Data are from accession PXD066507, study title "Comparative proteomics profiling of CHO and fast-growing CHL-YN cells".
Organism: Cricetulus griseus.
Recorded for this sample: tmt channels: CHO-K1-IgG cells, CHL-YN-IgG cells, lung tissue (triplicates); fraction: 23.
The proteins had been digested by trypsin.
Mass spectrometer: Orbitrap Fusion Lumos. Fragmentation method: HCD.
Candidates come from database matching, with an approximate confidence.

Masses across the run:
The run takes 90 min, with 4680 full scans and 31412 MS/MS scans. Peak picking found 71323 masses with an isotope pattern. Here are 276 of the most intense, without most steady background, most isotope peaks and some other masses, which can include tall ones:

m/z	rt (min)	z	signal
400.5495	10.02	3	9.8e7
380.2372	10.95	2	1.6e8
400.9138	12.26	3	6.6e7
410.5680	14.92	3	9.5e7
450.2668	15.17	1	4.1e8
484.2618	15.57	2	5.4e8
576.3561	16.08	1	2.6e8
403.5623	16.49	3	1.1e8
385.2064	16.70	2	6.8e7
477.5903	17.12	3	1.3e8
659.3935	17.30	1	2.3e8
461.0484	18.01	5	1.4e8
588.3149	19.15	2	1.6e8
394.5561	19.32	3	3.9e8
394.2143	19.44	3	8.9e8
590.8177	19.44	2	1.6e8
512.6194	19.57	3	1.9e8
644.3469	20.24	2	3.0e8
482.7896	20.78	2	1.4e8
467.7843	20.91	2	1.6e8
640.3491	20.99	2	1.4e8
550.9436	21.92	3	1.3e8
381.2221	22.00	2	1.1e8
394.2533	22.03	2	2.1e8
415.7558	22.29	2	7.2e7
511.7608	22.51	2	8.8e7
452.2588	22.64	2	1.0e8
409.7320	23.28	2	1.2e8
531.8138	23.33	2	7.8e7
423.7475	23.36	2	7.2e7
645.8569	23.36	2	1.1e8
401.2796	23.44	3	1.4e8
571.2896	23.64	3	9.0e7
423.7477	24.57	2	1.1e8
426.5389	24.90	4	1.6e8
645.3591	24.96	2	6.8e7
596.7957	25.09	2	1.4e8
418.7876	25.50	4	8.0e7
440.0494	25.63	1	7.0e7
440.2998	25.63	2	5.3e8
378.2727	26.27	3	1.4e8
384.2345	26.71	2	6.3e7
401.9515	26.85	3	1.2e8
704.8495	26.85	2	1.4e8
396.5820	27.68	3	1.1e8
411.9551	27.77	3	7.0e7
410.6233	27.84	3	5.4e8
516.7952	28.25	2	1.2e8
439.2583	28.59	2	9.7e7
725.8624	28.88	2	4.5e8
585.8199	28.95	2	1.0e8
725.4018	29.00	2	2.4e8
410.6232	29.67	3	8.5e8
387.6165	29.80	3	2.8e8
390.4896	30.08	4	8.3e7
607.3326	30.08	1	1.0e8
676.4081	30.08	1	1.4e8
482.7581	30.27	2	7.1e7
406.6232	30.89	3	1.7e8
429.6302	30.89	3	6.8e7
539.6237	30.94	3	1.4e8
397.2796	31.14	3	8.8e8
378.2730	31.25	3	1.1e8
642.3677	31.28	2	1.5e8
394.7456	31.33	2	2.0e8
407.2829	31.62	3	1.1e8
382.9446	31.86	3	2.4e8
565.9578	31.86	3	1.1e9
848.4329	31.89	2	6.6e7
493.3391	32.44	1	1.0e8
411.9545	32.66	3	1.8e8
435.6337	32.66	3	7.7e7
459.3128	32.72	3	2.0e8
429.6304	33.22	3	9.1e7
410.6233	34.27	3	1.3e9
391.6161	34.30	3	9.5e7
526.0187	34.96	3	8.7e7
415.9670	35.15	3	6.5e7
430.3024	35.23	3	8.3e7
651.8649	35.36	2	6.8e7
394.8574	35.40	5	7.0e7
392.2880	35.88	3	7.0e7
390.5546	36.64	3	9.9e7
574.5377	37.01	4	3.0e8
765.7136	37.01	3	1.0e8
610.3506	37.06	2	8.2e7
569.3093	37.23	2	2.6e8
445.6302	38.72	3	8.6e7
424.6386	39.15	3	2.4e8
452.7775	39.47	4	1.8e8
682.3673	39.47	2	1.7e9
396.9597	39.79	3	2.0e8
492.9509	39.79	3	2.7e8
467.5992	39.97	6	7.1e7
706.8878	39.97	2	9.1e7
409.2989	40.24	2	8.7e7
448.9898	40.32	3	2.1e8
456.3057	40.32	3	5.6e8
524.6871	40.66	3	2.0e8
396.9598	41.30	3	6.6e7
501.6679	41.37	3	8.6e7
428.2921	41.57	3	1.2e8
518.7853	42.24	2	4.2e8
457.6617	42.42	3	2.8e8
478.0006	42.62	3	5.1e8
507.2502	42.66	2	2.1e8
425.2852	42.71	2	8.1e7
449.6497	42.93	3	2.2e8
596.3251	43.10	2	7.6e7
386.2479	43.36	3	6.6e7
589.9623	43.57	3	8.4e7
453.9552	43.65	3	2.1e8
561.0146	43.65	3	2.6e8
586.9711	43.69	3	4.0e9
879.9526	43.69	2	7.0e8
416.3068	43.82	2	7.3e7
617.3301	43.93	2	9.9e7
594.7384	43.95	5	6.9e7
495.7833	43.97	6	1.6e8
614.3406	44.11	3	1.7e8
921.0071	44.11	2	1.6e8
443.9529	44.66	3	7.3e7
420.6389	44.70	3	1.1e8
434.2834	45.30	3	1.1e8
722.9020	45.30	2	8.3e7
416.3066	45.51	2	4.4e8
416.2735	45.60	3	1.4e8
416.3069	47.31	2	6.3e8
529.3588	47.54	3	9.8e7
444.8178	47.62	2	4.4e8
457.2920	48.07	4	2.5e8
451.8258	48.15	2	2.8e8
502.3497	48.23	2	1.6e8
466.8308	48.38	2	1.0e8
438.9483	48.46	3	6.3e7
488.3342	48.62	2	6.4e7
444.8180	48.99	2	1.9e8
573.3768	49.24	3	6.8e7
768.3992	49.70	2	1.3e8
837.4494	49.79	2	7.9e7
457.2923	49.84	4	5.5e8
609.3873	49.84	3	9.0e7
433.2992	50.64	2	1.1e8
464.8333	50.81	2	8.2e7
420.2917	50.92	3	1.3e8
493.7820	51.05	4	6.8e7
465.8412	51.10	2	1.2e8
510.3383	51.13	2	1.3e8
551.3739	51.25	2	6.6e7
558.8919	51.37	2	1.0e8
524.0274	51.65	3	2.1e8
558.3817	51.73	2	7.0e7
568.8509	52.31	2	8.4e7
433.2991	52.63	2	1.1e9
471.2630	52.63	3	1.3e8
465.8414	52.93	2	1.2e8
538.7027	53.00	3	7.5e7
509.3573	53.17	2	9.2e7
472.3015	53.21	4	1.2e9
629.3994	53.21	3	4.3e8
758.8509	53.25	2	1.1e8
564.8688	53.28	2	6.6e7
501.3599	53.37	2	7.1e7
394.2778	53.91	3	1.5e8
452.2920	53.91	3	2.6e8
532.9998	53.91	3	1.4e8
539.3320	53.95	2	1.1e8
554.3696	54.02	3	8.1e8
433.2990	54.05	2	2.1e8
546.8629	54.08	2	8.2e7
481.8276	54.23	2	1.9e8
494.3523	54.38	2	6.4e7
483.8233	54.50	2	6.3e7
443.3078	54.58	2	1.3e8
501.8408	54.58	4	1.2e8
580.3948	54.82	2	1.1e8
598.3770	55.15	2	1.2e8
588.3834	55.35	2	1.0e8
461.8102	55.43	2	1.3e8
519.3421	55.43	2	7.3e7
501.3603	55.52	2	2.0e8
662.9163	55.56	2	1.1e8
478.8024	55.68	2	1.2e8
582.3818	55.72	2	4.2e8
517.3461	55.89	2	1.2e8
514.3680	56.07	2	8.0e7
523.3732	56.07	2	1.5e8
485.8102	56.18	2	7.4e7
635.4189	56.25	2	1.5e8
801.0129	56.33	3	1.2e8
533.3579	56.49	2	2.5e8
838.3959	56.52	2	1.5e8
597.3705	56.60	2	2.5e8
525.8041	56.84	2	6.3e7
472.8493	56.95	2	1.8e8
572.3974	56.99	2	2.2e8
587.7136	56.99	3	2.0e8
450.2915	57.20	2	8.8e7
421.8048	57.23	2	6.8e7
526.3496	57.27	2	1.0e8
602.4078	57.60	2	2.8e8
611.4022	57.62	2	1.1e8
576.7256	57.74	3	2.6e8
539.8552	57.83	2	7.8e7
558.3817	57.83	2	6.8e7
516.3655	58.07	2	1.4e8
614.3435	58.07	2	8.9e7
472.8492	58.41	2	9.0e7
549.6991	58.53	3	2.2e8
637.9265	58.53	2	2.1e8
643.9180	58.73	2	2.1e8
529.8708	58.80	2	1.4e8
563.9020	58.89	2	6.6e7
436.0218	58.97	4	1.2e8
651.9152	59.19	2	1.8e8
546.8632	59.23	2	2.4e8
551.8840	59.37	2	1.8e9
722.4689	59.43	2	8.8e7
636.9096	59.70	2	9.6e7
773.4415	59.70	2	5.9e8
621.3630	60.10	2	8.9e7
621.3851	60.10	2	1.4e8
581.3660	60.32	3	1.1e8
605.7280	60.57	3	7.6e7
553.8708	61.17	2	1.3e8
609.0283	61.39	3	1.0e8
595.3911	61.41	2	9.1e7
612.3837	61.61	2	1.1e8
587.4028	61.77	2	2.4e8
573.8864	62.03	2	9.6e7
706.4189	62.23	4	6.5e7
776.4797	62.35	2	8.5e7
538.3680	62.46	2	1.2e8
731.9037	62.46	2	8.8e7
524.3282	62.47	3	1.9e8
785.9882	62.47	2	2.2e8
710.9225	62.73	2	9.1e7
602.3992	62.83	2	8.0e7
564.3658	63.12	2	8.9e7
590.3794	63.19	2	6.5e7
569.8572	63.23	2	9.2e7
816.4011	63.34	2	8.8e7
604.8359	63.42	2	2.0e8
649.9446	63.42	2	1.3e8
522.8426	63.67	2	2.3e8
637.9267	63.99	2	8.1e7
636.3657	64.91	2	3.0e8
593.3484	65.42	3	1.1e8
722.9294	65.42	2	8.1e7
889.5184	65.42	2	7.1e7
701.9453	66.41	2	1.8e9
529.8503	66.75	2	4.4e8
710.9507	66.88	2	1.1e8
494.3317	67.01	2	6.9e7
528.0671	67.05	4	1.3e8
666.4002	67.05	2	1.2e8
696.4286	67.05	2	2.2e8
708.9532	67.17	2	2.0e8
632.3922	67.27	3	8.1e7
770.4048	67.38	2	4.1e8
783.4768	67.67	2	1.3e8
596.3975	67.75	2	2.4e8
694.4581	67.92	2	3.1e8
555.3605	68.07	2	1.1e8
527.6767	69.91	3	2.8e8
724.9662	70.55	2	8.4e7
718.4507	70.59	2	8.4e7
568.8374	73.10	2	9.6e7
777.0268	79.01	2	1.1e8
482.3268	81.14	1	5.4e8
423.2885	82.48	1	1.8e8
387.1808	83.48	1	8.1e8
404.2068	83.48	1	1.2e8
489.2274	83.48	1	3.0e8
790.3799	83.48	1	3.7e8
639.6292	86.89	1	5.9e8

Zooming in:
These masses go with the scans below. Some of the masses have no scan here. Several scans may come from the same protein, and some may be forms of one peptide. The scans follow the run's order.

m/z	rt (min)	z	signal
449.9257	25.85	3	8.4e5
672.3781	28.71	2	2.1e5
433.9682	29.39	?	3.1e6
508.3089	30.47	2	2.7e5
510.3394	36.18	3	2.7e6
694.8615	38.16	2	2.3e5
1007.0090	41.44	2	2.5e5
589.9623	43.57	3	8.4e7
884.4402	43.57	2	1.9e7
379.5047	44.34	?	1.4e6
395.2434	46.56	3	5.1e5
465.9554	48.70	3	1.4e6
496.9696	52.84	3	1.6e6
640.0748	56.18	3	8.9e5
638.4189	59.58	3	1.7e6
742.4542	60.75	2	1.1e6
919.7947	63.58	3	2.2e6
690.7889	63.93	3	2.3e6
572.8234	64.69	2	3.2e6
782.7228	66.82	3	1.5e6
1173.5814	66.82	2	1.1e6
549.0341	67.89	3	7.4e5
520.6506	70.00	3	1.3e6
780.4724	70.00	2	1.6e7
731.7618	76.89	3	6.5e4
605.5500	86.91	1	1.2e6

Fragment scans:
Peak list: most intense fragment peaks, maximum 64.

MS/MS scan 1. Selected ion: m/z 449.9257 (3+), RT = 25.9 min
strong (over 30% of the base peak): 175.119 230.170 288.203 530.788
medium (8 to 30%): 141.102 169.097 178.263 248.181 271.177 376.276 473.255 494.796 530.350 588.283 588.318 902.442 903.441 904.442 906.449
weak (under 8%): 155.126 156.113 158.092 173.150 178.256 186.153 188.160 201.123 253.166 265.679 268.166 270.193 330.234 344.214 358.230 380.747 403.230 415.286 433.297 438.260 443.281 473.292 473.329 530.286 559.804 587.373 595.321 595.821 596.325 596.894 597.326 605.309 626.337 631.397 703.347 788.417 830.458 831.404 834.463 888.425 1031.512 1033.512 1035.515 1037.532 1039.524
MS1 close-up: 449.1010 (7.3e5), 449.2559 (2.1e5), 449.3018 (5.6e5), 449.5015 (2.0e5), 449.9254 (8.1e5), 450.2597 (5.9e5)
Best hit: [TMT6plex]-QDDK[TMT6plex]DLR
Certainty: 0.95
Protein: RNA uridylyltransferase (Tut7, A0A9J7FPJ0)
Annotation: 175.119 y1, 288.203 y2, 403.230 y3, 380.747 y4++, 438.260 y5++, 358.230 b1, 473.255 b2, 588.283 b3, 530.788 b5++, 158.092 y1-NH3, 270.193 y2-H2O, 271.177 y2-NH3, 330.234 a1, 473.292 internal DK[TMT6plex], 588.318 internal DDK[TMT6plex], 703.347 internal DDK[TMT6plex]D, 230.170 tag ion

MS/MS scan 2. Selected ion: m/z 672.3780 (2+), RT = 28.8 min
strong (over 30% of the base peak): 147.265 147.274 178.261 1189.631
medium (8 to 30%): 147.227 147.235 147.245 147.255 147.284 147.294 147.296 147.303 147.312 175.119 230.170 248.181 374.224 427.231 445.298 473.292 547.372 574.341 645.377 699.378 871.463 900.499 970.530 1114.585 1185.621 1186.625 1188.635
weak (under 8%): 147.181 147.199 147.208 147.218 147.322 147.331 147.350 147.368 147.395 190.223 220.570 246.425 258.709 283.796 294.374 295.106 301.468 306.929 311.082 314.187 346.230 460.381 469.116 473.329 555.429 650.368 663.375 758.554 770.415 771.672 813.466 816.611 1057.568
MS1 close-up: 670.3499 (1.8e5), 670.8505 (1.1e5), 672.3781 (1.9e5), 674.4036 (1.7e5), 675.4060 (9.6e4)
Best hit: [TMT6plex]-GSVTAPASPTAR
Certainty: 0.99
Protein: Isoaspartyl peptidase/L-asparaginase (Asrgl1, A0A9J7JDP9)
Annotation: 175.119 y1, 699.378 y7, 770.415 y8, 871.463 y9, 970.530 y10, 1057.568 y11, 374.224 b2, 473.292 b3, 574.341 b4, 645.377 b5, 813.466 b7, 900.499 b8, 427.231 y4-NH3, 346.230 a2, 445.298 a3, 663.375 p-H2O++, 230.170 tag ion

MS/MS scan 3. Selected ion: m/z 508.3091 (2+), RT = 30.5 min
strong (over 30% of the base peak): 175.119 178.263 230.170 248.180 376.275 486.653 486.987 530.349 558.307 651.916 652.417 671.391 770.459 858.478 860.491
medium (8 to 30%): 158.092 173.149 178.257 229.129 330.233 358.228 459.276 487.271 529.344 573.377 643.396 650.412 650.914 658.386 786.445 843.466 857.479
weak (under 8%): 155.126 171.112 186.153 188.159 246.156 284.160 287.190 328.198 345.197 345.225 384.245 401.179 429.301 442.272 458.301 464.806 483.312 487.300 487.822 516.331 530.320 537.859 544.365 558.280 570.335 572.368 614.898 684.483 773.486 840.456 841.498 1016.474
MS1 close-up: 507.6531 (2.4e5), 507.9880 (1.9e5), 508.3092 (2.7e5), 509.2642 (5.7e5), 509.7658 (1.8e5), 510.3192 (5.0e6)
Best hit: [TMT6plex]-QEALVAR
Certainty: 0.99
Protein: Spectrin alpha chain, non-erythrocytic 1 (Sptan1, A0A8C2QFY8)
Annotation: 175.119 y1, 246.156 y2, 345.225 y3, 529.344 y5, 658.386 y6, 358.228 b1, 487.271 b2, 558.307 b3, 671.391 b4, 770.459 b5, 841.498 b6, 158.092 y1-NH3, 229.129 y2-NH3, 328.198 y3-NH3, 330.233 a1, 459.276 a2, 643.396 a4, 230.170 tag ion

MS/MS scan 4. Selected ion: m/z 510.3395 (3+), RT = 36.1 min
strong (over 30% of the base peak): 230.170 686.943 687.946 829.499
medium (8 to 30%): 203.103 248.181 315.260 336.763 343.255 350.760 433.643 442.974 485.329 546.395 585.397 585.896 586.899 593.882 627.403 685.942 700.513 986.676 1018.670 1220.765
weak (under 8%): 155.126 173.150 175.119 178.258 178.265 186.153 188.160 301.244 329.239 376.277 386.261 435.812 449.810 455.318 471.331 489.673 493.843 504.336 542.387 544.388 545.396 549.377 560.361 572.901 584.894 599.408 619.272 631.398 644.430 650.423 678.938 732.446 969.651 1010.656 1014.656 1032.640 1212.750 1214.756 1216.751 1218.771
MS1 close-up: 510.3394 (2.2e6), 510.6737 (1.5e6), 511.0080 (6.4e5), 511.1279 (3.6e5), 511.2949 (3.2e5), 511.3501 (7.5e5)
Best hit: [TMT6plex]-LK[TMT6plex]PTAK[TMT6plex]PS
Certainty: 0.99
Protein: Probable ATP-dependent RNA helicase DDX56 (Ddx56, G3HMB1)
Annotation: 203.103 y2, 560.361 y3, 631.398 y4, 732.446 y5, 829.499 y6, 593.882 y7++, 343.255 b1, 700.513 b2, 350.760 b2++, 449.810 b4++, 969.651 b5, 485.329 b5++, 315.260 a1, 504.336 p-H2O+++, 627.403 internal K[TMT6plex]PTA, 230.170 tag ion

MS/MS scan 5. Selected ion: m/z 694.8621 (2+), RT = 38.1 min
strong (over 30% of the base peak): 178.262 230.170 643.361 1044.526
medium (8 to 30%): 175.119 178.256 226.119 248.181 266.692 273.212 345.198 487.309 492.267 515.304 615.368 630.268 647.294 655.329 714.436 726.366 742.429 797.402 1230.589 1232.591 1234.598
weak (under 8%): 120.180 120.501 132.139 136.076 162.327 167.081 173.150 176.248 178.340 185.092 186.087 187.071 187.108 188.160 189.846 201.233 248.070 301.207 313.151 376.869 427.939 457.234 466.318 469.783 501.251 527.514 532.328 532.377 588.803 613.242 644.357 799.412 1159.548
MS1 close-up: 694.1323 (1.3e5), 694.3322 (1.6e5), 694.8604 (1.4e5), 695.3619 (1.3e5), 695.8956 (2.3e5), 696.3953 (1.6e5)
Best hit: [TMT6plex]-DGLQVPQSC[Carbamidomethyl]R
Certainty: 0.65
Protein: Solute carrier family 22 member 5 isoform X2 (LOC100755796, A0A9J7GG39), if the peptide is right
Annotation: 175.119 y1, 647.294 y5, 1044.526 y9, 345.198 b1, 515.304 b3, 643.361 b4, 742.429 b5, 630.268 y5-NH3, 487.309 a3, 615.368 a4, 714.436 a5, 313.151 internal PQS, 230.170 tag ion

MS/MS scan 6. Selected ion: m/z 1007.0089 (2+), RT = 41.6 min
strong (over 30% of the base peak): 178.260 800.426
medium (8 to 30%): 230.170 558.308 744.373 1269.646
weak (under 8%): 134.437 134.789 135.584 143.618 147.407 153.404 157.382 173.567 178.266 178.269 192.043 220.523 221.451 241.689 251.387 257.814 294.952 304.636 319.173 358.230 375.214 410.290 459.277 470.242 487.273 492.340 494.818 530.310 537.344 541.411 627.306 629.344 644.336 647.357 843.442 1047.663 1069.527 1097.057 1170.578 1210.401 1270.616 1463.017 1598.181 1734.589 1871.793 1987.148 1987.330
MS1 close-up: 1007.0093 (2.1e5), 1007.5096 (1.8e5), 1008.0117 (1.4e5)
Best hit: [TMT6plex]-GAEAAN[Deamidated]VTGPDGVPVEGSR
Certainty: 0.99
Protein: DNA-binding protein A-like protein (H671_8g19397, A0A061HZE4)
Annotation: 319.173 y3, 644.336 y6, 800.426 y8, 1069.527 y11, 1170.578 y12, 1269.646 y13, 358.230 b2, 487.273 b3, 558.308 b4, 629.344 b5, 744.373 b6, 843.442 b7, 1270.616 b12, 627.306 y6-NH3, 459.277 a3, 530.310 a4, 230.170 tag ion

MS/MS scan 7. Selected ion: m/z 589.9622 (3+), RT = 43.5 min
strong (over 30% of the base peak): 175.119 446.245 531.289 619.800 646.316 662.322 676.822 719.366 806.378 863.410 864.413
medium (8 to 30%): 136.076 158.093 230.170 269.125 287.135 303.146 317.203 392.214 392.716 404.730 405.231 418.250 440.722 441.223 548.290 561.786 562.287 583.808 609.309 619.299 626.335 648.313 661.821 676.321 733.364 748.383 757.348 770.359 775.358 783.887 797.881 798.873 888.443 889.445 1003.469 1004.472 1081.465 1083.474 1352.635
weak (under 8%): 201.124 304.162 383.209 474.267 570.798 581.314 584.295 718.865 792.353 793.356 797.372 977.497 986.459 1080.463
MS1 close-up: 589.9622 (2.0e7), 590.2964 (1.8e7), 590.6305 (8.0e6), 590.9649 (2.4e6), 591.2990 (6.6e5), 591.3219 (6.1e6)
Best hit: [TMT6plex]-SEYRDLEDGGLER
Certainty: 0.99
Protein: Epoxide hydrolase (LOC100758590, A0A8C2QP60)
Annotation: 175.119 y1, 304.162 y2, 474.267 y4, 531.289 y5, 646.316 y6, 775.358 y7, 888.443 y8, 1003.469 y9, 661.821 y11++, 317.203 b1, 446.245 b2, 609.309 b3, 383.209 b4++, 440.722 b5++, 561.786 b7++, 619.299 b8++, 676.321 b10++, 158.093 y1-NH3, 287.135 y2-NH3, 757.348 y7-H2O, 748.383 b4-NH3, 863.410 b5-NH3, 418.250 a2, 581.314 a3, 136.076 Imm-Y, 230.170 tag ion, 441.223 b5++ iso1, 864.413 b5-NH3 iso1, 889.445 y8 iso1

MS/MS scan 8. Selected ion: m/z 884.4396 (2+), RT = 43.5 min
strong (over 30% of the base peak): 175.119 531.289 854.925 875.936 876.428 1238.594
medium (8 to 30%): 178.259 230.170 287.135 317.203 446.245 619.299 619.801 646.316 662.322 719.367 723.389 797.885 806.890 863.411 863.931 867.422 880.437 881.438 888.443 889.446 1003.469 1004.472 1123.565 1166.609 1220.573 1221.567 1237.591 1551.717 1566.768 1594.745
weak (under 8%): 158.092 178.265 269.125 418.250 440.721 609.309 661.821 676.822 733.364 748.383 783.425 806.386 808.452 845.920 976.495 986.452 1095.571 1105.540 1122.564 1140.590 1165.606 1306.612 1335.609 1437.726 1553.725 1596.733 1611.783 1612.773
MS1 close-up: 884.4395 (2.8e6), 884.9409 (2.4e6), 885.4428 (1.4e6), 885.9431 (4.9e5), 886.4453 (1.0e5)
The same neutral mass as scan 7, in a different charge state and at about the same time. Shared peaks include scan 7's b3, b8++, y1, y5, y6, y8, y9 and y11++.
Best hit: [TMT6plex]-SEYRDLEDGGLER
Certainty: 0.99
Protein: Epoxide hydrolase (LOC100758590, A0A8C2QP60)
Annotation: 175.119 y1, 531.289 y5, 646.316 y6, 888.443 y8, 1003.469 y9, 661.821 y11++, 317.203 b1, 446.245 b2, 609.309 b3, 880.437 b5, 1122.564 b7, 1237.591 b8, 619.299 b8++, 158.092 y1-NH3, 287.135 y2-NH3, 986.452 y9-NH3, 748.383 b4-NH3, 863.411 b5-NH3, 976.495 b6-NH3, 1105.540 b7-NH3, 1220.573 b8-NH3, 418.250 a2, 230.170 tag ion, 881.438 b5 iso1, 889.446 y8 iso1, 1004.472 y9 iso1, 1221.567 b8-NH3 iso1

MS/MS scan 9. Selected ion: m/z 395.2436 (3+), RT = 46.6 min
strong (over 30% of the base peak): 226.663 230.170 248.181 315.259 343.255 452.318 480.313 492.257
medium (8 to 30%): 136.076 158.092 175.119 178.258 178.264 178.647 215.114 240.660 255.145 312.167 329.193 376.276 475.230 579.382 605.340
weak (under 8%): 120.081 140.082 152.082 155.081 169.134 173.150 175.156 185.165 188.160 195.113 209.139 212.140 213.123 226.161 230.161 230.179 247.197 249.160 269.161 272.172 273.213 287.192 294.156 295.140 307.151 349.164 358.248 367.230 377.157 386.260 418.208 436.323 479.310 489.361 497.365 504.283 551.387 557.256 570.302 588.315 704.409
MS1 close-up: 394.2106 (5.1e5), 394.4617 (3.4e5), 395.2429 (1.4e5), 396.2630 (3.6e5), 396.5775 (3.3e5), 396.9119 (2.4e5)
Best hit: [TMT6plex]-LHVLYGPR
Certainty: 0.99
Protein: Intercellular adhesion molecule 1 (ICAM1, Q9ERF7)
Annotation: 175.119 y1, 272.172 y2, 329.193 y3, 492.257 y4, 605.340 y5, 704.409 y6, 343.255 b1, 480.313 b2, 240.660 b2++, 579.382 b3, 158.092 y1-NH3, 255.145 y2-NH3, 312.167 y3-NH3, 475.230 y4-NH3, 588.315 y5-NH3, 315.259 a1, 452.318 a2, 551.387 a3, 155.081 internal GP, 136.076 Imm-Y, 230.170 tag ion

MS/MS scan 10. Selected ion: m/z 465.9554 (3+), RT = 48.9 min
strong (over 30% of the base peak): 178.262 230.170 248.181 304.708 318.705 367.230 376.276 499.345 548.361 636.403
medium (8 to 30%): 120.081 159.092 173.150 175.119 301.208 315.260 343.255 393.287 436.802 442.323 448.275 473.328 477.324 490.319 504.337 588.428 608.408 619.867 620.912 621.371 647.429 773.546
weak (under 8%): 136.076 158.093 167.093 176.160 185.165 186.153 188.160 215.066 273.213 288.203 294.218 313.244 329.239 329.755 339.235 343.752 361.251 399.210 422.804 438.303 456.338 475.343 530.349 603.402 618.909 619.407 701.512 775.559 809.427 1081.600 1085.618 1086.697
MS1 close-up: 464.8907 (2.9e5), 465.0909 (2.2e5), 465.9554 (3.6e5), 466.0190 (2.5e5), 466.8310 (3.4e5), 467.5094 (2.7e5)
Best hit: [TMT6plex]-K[TMT6plex]VVSYWR
Certainty: 0.90
Protein: Epoxide hydrolase (LOC100758590, A0A8C2QP60)
Annotation: 175.119 y1, 809.427 y6, 294.218 b1++, 343.752 b2++, 393.287 b3++, 436.802 b4++, 158.093 y1-NH3, 136.076 Imm-Y, 159.092 Imm-W, 230.170 tag ion

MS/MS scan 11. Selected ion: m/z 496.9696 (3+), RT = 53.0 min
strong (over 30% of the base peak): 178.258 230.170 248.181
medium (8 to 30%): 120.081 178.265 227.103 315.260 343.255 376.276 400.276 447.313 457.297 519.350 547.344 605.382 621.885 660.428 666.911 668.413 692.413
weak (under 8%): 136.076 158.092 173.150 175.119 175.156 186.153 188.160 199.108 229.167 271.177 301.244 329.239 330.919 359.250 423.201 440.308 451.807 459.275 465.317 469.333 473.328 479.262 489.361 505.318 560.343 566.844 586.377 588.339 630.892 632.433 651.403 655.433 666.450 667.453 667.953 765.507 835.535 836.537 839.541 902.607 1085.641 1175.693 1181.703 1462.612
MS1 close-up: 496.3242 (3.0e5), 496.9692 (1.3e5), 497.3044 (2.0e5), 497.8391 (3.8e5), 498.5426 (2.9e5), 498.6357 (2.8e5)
Best hit: [TMT6plex]-LGFLHSGTAK[TMT6plex]
Certainty: 0.99
Protein: Cellular tumor antigen p53 (TP53, O09185)
Annotation: 376.276 y1, 447.313 y2, 605.382 y4, 692.413 y5, 343.255 b1, 400.276 b2, 547.344 b3, 660.428 b4, 359.250 y1-NH3, 315.260 a1, 519.350 a3, 632.433 a4, 120.081 Imm-F, 230.170 tag ion

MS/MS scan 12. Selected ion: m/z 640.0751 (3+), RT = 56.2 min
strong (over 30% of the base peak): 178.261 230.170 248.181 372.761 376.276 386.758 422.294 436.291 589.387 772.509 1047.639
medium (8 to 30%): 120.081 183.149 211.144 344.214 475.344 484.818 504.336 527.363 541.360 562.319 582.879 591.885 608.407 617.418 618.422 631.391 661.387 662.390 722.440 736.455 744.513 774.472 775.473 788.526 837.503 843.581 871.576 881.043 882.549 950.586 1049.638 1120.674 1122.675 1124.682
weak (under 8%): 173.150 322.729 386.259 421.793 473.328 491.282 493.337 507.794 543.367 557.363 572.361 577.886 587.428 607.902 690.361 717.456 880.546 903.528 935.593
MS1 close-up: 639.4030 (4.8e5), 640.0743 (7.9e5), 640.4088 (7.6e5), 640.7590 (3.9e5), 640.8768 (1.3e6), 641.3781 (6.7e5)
Best hit: [TMT6plex]-K[TMT6plex]GQVPLTFNVK[TMT6plex]
Certainty: 0.99
Protein: RNA uridylyltransferase (Tut7, A0A9J7FPJ0)
Annotation: 376.276 y1, 475.344 y2, 589.387 y3, 736.455 y4, 837.503 y5, 950.586 y6, 1047.639 y7, 587.428 b1, 322.729 b2++, 772.509 b3, 386.758 b3++, 871.576 b4, 436.291 b4++, 484.818 b5++, 541.360 b6++, 591.885 b7++, 722.440 b9++, 572.361 y3-NH3, 582.879 b7-H2O++, 744.513 a3, 843.581 a4, 183.149 internal PL-CO, 211.144 internal PL, 120.081 Imm-F, 230.170 tag ion
Likely co-fragmented peptide: [TMT6plex]-NFAVLQK[TMT6plex], charge 2, m/z 639.40; its peaks: 491.282 b2, 504.336 y2, 562.319 b3, 617.418 y3, 661.387 b4, 774.472 b5

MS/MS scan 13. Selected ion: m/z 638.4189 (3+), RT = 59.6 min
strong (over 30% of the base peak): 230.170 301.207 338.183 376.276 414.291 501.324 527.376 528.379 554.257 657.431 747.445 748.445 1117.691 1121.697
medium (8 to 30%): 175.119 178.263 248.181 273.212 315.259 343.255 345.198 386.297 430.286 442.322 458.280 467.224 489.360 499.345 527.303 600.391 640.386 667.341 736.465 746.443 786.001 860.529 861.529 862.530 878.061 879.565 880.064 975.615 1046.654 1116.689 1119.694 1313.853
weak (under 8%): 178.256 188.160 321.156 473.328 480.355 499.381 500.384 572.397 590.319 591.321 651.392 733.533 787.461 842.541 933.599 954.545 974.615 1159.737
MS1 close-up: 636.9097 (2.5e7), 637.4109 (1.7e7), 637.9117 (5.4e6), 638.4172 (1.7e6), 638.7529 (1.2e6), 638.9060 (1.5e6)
Best hit: [TMT6plex]-LVGTPGAELLK[TMT6plex]K[TMT6plex]
Certainty: 0.90
Protein: mitogen-activated protein kinase (H671_1g3582, A0A061IN33)
Annotation: 376.276 y1, 733.533 y2, 480.355 y4++, 1313.853 y8, 657.431 y8++, 736.465 y10++, 786.001 y11++, 343.255 b1, 442.322 b2, 499.345 b3, 600.391 b4, 954.545 b8, 315.259 a1, 572.397 a4, 230.170 tag ion

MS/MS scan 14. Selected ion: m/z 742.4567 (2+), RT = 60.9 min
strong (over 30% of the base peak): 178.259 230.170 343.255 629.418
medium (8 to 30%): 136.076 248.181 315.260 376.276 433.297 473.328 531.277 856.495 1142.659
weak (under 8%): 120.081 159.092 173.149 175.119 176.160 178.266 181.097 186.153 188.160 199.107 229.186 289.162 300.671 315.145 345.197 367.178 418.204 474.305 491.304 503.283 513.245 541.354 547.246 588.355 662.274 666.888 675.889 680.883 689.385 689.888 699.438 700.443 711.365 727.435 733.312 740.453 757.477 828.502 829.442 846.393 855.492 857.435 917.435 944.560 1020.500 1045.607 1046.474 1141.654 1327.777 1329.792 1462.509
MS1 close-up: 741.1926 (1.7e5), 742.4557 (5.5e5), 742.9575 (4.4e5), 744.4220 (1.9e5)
Best hit: [TMT6plex]-LPTWQPVGK[TMT6plex]
Certainty: 0.99
Protein: Intercellular adhesion molecule 1 (ICAM1, Q9ERF7)
Annotation: 376.276 y1, 433.297 y2, 629.418 y4, 757.477 y5, 1141.654 y8, 343.255 b1, 541.354 b3, 727.435 b4, 855.492 b5, 740.453 y5-NH3, 315.260 a1, 699.438 a4, 513.245 internal PTWQ, 159.092 Imm-W, 230.170 tag ion

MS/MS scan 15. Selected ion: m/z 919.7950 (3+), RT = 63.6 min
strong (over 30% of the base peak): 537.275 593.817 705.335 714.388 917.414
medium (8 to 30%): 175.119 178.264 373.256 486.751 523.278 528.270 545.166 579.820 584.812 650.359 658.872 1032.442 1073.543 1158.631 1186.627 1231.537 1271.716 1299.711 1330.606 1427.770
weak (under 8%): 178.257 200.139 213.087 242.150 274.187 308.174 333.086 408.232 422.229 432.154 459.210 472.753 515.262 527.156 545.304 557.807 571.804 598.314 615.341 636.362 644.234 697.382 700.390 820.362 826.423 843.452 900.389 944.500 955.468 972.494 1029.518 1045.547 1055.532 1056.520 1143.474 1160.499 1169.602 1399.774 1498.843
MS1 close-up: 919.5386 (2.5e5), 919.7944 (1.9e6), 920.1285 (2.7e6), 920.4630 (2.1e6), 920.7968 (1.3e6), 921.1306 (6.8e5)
Best hit: [TMT6plex]-NRDVEETLLQVAQDPDC[Carbamidomethyl]GDVVR
Certainty: 0.99
Protein: Phosphatidate cytidylyltransferase, mitochondrial (Tamm41, G3HVG5)
Annotation: 175.119 y1, 274.187 y2, 373.256 y3, 545.304 y5, 705.335 y6, 820.362 y7, 917.414 y8, 459.210 y8++, 1032.442 y9, 1160.499 y10, 1231.537 y11, 1330.606 y12, 615.341 b3, 308.174 b3++, 843.452 b5, 422.229 b5++, 972.494 b6, 486.751 b6++, 1073.543 b7, 537.275 b7++, 1186.627 b8, 593.817 b8++, 1299.711 b9, 650.359 b9++, 1427.770 b10, 714.388 b10++, 900.389 y8-NH3, 1143.474 y10-NH3, 242.150 b2-NH3++, 598.314 b3-NH3, 697.382 b4-NH3, 826.423 b5-NH3, 955.468 b6-NH3, 1055.532 b7-H2O, 1056.520 b7-NH3, 1169.602 b8-NH3, 584.812 b8-H2O++, 944.500 a6, 1045.547 a7, 1158.631 a8, 1271.716 a9, 1399.774 a10, 213.087 internal DP, 333.086 internal DC[Carbamidomethyl]G, 432.154 internal C[Carbamidomethyl]GDV, 545.166 internal PDC[Carbamidomethyl]GD, 644.234 internal PDC[Carbamidomethyl]GDV

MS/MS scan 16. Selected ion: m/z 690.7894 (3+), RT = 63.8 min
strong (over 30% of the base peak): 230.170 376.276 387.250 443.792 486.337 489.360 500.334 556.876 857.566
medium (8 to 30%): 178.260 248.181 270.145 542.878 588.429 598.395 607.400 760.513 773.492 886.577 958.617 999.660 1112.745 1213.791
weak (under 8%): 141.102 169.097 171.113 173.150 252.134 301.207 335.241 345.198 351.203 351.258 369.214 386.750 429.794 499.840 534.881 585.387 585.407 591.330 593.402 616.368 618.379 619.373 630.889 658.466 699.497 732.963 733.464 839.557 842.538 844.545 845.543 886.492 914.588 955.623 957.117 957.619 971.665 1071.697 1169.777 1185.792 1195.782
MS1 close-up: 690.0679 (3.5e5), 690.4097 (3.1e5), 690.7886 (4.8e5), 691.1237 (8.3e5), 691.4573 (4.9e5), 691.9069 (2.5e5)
Best hit: [TMT6plex]-AK[TMT6plex]DLIITPATVLK[TMT6plex]
Certainty: 0.99
Protein: Branched-chain-amino-acid aminotransferase (Bcat1, A0A8C2M2P4)
Annotation: 376.276 y1, 489.360 y2, 588.429 y3, 760.513 y5, 857.566 y6, 958.617 y7, 1071.697 y8, 301.207 b1, 658.466 b2, 773.492 b3, 387.250 b3++, 886.577 b4, 443.792 b4++, 999.660 b5, 500.334 b5++, 1112.745 b6, 556.876 b6++, 1213.791 b7, 607.400 b7++, 839.557 y6-H2O, 1195.782 b7-H2O, 598.395 b7-H2O++, 732.963 b10-H2O++, 971.665 a5, 1185.792 a7, 141.102 internal PA-CO, 169.097 internal PA, 252.134 internal TPA-H2O, 270.145 internal TPA, 369.214 internal PATV, 230.170 tag ion, 733.464 b10-H2O++ iso1

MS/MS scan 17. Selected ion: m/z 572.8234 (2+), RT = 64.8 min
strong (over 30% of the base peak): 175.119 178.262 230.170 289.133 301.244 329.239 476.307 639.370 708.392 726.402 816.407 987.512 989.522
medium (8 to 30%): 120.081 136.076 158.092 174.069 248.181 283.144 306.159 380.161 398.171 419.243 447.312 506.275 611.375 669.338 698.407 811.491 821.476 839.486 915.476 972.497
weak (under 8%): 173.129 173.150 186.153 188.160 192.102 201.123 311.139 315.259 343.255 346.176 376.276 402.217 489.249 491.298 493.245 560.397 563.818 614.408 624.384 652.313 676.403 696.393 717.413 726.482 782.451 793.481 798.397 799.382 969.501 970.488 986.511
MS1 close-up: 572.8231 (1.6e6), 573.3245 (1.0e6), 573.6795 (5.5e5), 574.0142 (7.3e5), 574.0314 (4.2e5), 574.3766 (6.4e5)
Best hit: [TMT6plex]-VFYSIMR
Certainty: 0.99
Protein: Epoxide hydrolase (LOC100758590, A0A8C2QP60)
Annotation: 175.119 y1, 306.159 y2, 419.243 y3, 506.275 y4, 669.338 y5, 816.407 y6, 329.239 b1, 476.307 b2, 639.370 b3, 726.402 b4, 839.486 b5, 158.092 y1-NH3, 289.133 y2-NH3, 402.217 y3-NH3, 489.249 y4-NH3, 652.313 y5-NH3, 798.397 y6-H2O, 799.382 y6-NH3, 708.392 b4-H2O, 821.476 b5-H2O, 301.244 a1, 611.375 a3, 698.407 a4, 811.491 a5, 563.818 p-H2O++, 173.129 internal SI-CO, 201.123 internal SI, 283.144 internal FY-CO, 311.139 internal FY, 380.161 internal FYS-H2O, 398.171 internal FYS, 120.081 Imm-F, 136.076 Imm-Y, 230.170 tag ion

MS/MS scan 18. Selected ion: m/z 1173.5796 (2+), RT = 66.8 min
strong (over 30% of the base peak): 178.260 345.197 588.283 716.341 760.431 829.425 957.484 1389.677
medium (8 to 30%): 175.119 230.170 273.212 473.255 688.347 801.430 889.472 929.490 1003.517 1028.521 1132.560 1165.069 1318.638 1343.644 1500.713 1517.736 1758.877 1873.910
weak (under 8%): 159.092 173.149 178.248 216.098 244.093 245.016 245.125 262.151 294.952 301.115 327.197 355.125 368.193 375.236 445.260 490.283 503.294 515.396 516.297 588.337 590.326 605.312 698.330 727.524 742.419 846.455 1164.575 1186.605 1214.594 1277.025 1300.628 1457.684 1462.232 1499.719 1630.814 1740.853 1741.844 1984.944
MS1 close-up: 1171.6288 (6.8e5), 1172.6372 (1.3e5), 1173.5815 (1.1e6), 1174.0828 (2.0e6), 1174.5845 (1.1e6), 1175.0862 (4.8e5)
Best hit: [TMT6plex]-DQDQLQAWENEGLSQISR
Certainty: 0.99
Protein: UDP-N-acetylhexosamine pyrophosphorylase (Uap1, A0A9J7G2E2)
Annotation: 175.119 y1, 262.151 y2, 375.236 y3, 503.294 y4, 590.326 y5, 760.431 y7, 889.472 y8, 1003.517 y9, 1132.560 y10, 1318.638 y11, 1389.677 y12, 1517.736 y13, 1630.814 y14, 1758.877 y15, 1873.910 y16, 345.197 b1, 473.255 b2, 588.283 b3, 716.341 b4, 829.425 b5, 957.484 b6, 1028.521 b7, 1214.594 b8, 1343.644 b9, 1457.684 b10, 245.125 y2-NH3, 742.419 y7-H2O, 1300.628 y11-H2O, 1499.719 y13-H2O, 1500.713 y13-NH3, 1740.853 y15-H2O, 1741.844 y15-NH3, 1984.944 y17-NH3, 698.330 b4-H2O, 445.260 a2, 688.347 a4, 801.430 a5, 929.490 a6, 1186.605 a8, 1164.575 p-H2O++, 1165.069 p-NH3++, 216.098 internal SQ, 244.093 internal QD, 301.115 internal NEG, 159.092 Imm-W, 230.170 tag ion

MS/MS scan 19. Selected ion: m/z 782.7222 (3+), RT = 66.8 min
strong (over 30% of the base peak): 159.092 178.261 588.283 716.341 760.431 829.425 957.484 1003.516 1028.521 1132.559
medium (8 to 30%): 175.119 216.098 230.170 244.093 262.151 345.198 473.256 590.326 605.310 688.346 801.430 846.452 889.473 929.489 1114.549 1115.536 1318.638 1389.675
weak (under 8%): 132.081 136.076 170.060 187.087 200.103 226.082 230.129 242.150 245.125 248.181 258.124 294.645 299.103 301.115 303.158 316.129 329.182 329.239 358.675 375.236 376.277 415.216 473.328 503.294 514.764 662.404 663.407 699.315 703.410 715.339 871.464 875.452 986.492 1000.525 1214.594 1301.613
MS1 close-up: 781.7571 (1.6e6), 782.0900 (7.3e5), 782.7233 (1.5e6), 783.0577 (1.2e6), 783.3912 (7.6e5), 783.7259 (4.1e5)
Same neutral mass as scan 18, in a different charge state and at about the same time. Recurring here: that scan's y4, y5, y7, y8, y9, y10, y11 and y12.
Best hit: [TMT6plex]-DQDQLQAWENEGLSQISR
Certainty: 0.99
Protein: UDP-N-acetylhexosamine pyrophosphorylase (Uap1, A0A9J7G2E2)
Annotation: 175.119 y1, 262.151 y2, 375.236 y3, 503.294 y4, 590.326 y5, 703.410 y6, 760.431 y7, 889.473 y8, 1003.516 y9, 1132.559 y10, 1318.638 y11, 1389.675 y12, 345.198 b1, 473.256 b2, 588.283 b3, 716.341 b4, 829.425 b5, 957.484 b6, 1028.521 b7, 1214.594 b8, 245.125 y2-NH3, 871.464 y8-H2O, 986.492 y9-NH3, 1114.549 y10-H2O, 1115.536 y10-NH3, 1301.613 y11-NH3, 699.315 b4-NH3, 688.346 a4, 801.430 a5, 929.489 a6, 1000.525 a7, 200.103 internal QA, 216.098 internal SQ, 230.129 internal AW-CO, 242.150 internal QL, 244.093 internal QD, 258.124 internal AW, 301.115 internal NEG, 316.129 internal WE, 329.182 internal LSQ, 159.092 Imm-W, 230.170 tag ion

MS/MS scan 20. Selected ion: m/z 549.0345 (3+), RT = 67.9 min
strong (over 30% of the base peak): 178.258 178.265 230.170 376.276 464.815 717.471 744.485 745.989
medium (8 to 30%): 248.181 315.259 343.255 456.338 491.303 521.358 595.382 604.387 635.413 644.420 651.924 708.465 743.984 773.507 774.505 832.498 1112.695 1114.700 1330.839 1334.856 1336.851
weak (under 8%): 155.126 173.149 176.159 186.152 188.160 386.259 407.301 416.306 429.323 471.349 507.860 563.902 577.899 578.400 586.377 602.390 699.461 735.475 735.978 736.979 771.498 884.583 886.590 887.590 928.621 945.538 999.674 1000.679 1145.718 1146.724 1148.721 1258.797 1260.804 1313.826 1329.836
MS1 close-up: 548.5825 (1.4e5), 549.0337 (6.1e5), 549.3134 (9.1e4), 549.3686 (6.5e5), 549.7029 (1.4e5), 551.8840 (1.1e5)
Best hit: [TMT6plex]-LLK[TMT6plex]DLIDK[TMT6plex]
Certainty: 0.99
Protein: Aminopeptidase (Erap1, A0A9J7FHF3)
Annotation: 376.276 y1, 491.303 y2, 604.387 y3, 717.471 y4, 832.498 y5, 595.382 y6++, 651.924 y7++, 343.255 b1, 456.338 b2, 407.301 b3++, 928.621 b4, 464.815 b4++, 521.358 b5++, 577.899 b6++, 635.413 b7++, 586.377 y3-H2O, 699.461 y4-H2O, 315.259 a1, 230.170 tag ion, 578.400 b6++ iso1

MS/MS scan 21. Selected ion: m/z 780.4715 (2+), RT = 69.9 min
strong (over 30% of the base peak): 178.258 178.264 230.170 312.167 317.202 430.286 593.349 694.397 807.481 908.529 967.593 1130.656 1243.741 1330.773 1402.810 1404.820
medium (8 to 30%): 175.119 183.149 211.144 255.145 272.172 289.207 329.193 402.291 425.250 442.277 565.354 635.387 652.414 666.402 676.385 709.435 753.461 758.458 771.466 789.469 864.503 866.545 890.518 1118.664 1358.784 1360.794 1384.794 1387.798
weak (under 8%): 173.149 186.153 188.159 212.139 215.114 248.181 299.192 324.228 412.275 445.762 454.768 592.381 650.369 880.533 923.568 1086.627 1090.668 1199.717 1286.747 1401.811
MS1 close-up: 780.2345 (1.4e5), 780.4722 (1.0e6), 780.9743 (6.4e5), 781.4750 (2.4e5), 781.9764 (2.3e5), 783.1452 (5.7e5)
Best hit: [TMT6plex]-SLYTLTPLLGPR
Certainty: 0.99
Protein: Epoxide hydrolase (LOC100758590, A0A8C2QP60)
Annotation: 175.119 y1, 272.172 y2, 329.193 y3, 442.277 y4, 652.414 y6, 753.461 y7, 866.545 y8, 967.593 y9, 1130.656 y10, 1243.741 y11, 317.202 b1, 430.286 b2, 593.349 b3, 694.397 b4, 807.481 b5, 908.529 b6, 1118.664 b8, 255.145 y2-NH3, 312.167 y3-NH3, 425.250 y4-NH3, 635.387 y6-NH3, 412.275 b2-H2O, 676.385 b4-H2O, 789.469 b5-H2O, 890.518 b6-H2O, 289.207 a1, 402.291 a2, 565.354 a3, 666.402 a4, 880.533 a6, 1090.668 a8, 771.466 p-H2O++, 183.149 internal PL-CO, 211.144 internal PL, 324.228 internal PLL, 230.170 tag ion

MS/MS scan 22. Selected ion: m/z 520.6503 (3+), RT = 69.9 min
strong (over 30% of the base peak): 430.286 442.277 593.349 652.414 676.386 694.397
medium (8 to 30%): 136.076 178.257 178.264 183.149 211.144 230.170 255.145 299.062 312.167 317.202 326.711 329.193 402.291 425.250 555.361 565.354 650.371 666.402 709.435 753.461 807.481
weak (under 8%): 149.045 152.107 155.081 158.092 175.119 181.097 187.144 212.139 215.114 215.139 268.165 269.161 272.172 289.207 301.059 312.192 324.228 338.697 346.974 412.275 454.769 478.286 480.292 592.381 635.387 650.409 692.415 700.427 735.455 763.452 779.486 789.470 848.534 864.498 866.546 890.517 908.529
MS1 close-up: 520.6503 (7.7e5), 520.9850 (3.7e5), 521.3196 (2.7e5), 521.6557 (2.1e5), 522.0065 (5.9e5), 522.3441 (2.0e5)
The same neutral mass as scan 21, in a different charge state and at about the same time. Recurring here: that scan's b6, y1, y2, y3, y4, y6, y7 and y8.
Best hit: [TMT6plex]-SLYTLTPLLGPR
Certainty: 0.99
Protein: Epoxide hydrolase (LOC100758590, A0A8C2QP60)
Annotation: 175.119 y1, 272.172 y2, 329.193 y3, 442.277 y4, 555.361 y5, 652.414 y6, 326.711 y6++, 753.461 y7, 866.546 y8, 317.202 b1, 430.286 b2, 593.349 b3, 694.397 b4, 807.481 b5, 908.529 b6, 158.092 y1-NH3, 255.145 y2-NH3, 312.167 y3-NH3, 425.250 y4-NH3, 635.387 y6-NH3, 735.455 y7-H2O, 848.534 y8-H2O, 412.275 b2-H2O, 676.386 b4-H2O, 789.470 b5-H2O, 890.517 b6-H2O, 289.207 a1, 402.291 a2, 565.354 a3, 666.402 a4, 779.486 a5, 155.081 internal GP, 183.149 internal PL-CO, 187.144 internal TL-CO, 211.144 internal PL, 215.139 internal TL, 268.165 internal LGP, 312.192 internal LTP, 324.228 internal PLL, 136.076 Imm-Y, 230.170 tag ion

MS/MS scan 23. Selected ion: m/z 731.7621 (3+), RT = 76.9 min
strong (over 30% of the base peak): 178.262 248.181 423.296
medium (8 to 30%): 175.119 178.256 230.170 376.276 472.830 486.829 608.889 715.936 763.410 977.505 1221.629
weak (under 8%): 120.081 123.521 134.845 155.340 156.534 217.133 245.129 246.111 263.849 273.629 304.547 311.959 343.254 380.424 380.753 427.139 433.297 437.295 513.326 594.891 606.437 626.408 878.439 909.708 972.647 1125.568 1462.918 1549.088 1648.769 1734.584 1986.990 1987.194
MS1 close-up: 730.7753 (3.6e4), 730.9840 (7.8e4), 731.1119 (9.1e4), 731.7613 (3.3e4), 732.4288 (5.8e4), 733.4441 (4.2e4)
Best hit: no confident match

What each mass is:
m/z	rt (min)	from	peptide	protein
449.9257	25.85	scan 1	[TMT6plex]-QDDK[TMT6plex]DLR	Tut7
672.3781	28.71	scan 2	[TMT6plex]-GSVTAPASPTAR	Asrgl1
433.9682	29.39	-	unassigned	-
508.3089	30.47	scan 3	[TMT6plex]-QEALVAR	Sptan1
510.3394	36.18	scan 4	[TMT6plex]-LK[TMT6plex]PTAK[TMT6plex]PS	Ddx56
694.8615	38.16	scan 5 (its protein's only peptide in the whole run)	[TMT6plex]-DGLQVPQSC[Carbamidomethyl]R (uncertain)	Solute carrier family 22 member 5 isoform X2 (A0A9J7GG39), if the peptide is right (rests on one peptide)
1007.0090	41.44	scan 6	[TMT6plex]-GAEAAN[Deamidated]VTGPDGVPVEGSR	DNA-binding protein A-like protein (A0A061HZE4)
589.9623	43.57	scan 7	[TMT6plex]-SEYRDLEDGGLER	Epoxide hydrolase (A0A8C2QP60)
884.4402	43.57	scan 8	[TMT6plex]-SEYRDLEDGGLER	Epoxide hydrolase (A0A8C2QP60)
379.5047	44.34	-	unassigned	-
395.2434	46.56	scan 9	[TMT6plex]-LHVLYGPR	ICAM1
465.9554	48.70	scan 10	[TMT6plex]-K[TMT6plex]VVSYWR	Epoxide hydrolase (A0A8C2QP60)
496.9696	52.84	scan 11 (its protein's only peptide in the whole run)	[TMT6plex]-LGFLHSGTAK[TMT6plex]	TP53 (rests on one peptide)
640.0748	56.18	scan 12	[TMT6plex]-K[TMT6plex]GQVPLTFNVK[TMT6plex]	Tut7
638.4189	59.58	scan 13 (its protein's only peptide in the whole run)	[TMT6plex]-LVGTPGAELLK[TMT6plex]K[TMT6plex]	mitogen-activated protein kinase (A0A061IN33) (rests on one peptide)
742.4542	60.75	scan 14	[TMT6plex]-LPTWQPVGK[TMT6plex]	ICAM1
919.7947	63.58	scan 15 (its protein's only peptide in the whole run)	[TMT6plex]-NRDVEETLLQVAQDPDC[Carbamidomethyl]GDVVR	Tamm41 (rests on one peptide)
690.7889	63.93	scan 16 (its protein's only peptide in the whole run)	[TMT6plex]-AK[TMT6plex]DLIITPATVLK[TMT6plex]	Bcat1 (rests on one peptide)
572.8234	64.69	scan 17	[TMT6plex]-VFYSIMR	Epoxide hydrolase (A0A8C2QP60)
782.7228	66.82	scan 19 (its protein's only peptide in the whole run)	[TMT6plex]-DQDQLQAWENEGLSQISR	Uap1 (rests on one peptide)
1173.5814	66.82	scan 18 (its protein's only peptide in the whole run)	[TMT6plex]-DQDQLQAWENEGLSQISR	Uap1 (rests on one peptide)
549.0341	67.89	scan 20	[TMT6plex]-LLK[TMT6plex]DLIDK[TMT6plex]	Erap1
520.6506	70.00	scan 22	[TMT6plex]-SLYTLTPLLGPR	Epoxide hydrolase (A0A8C2QP60)
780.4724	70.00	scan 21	[TMT6plex]-SLYTLTPLLGPR	Epoxide hydrolase (A0A8C2QP60)
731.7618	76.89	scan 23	unassigned	-
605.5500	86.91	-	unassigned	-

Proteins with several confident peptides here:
- Scans 1 and 12: 2 peptides of RNA uridylyltransferase (Tut7, A0A9J7FPJ0). These scans cover residues 534-544 and 1442-1448 of its 1537 residues.
- Scans 7, 8, 10, 17, 21 and 22: 4 peptides of Epoxide hydrolase (LOC100758590, A0A8C2QP60). These scans cover residues 92-98, 256-267, 289-295 and 335-347 of its 455 residues.
- Scans 9 and 14: 2 peptides of Intercellular adhesion molecule 1 (ICAM1, Q9ERF7). These scans cover residues 120-128 and 386-393 of its 527 residues.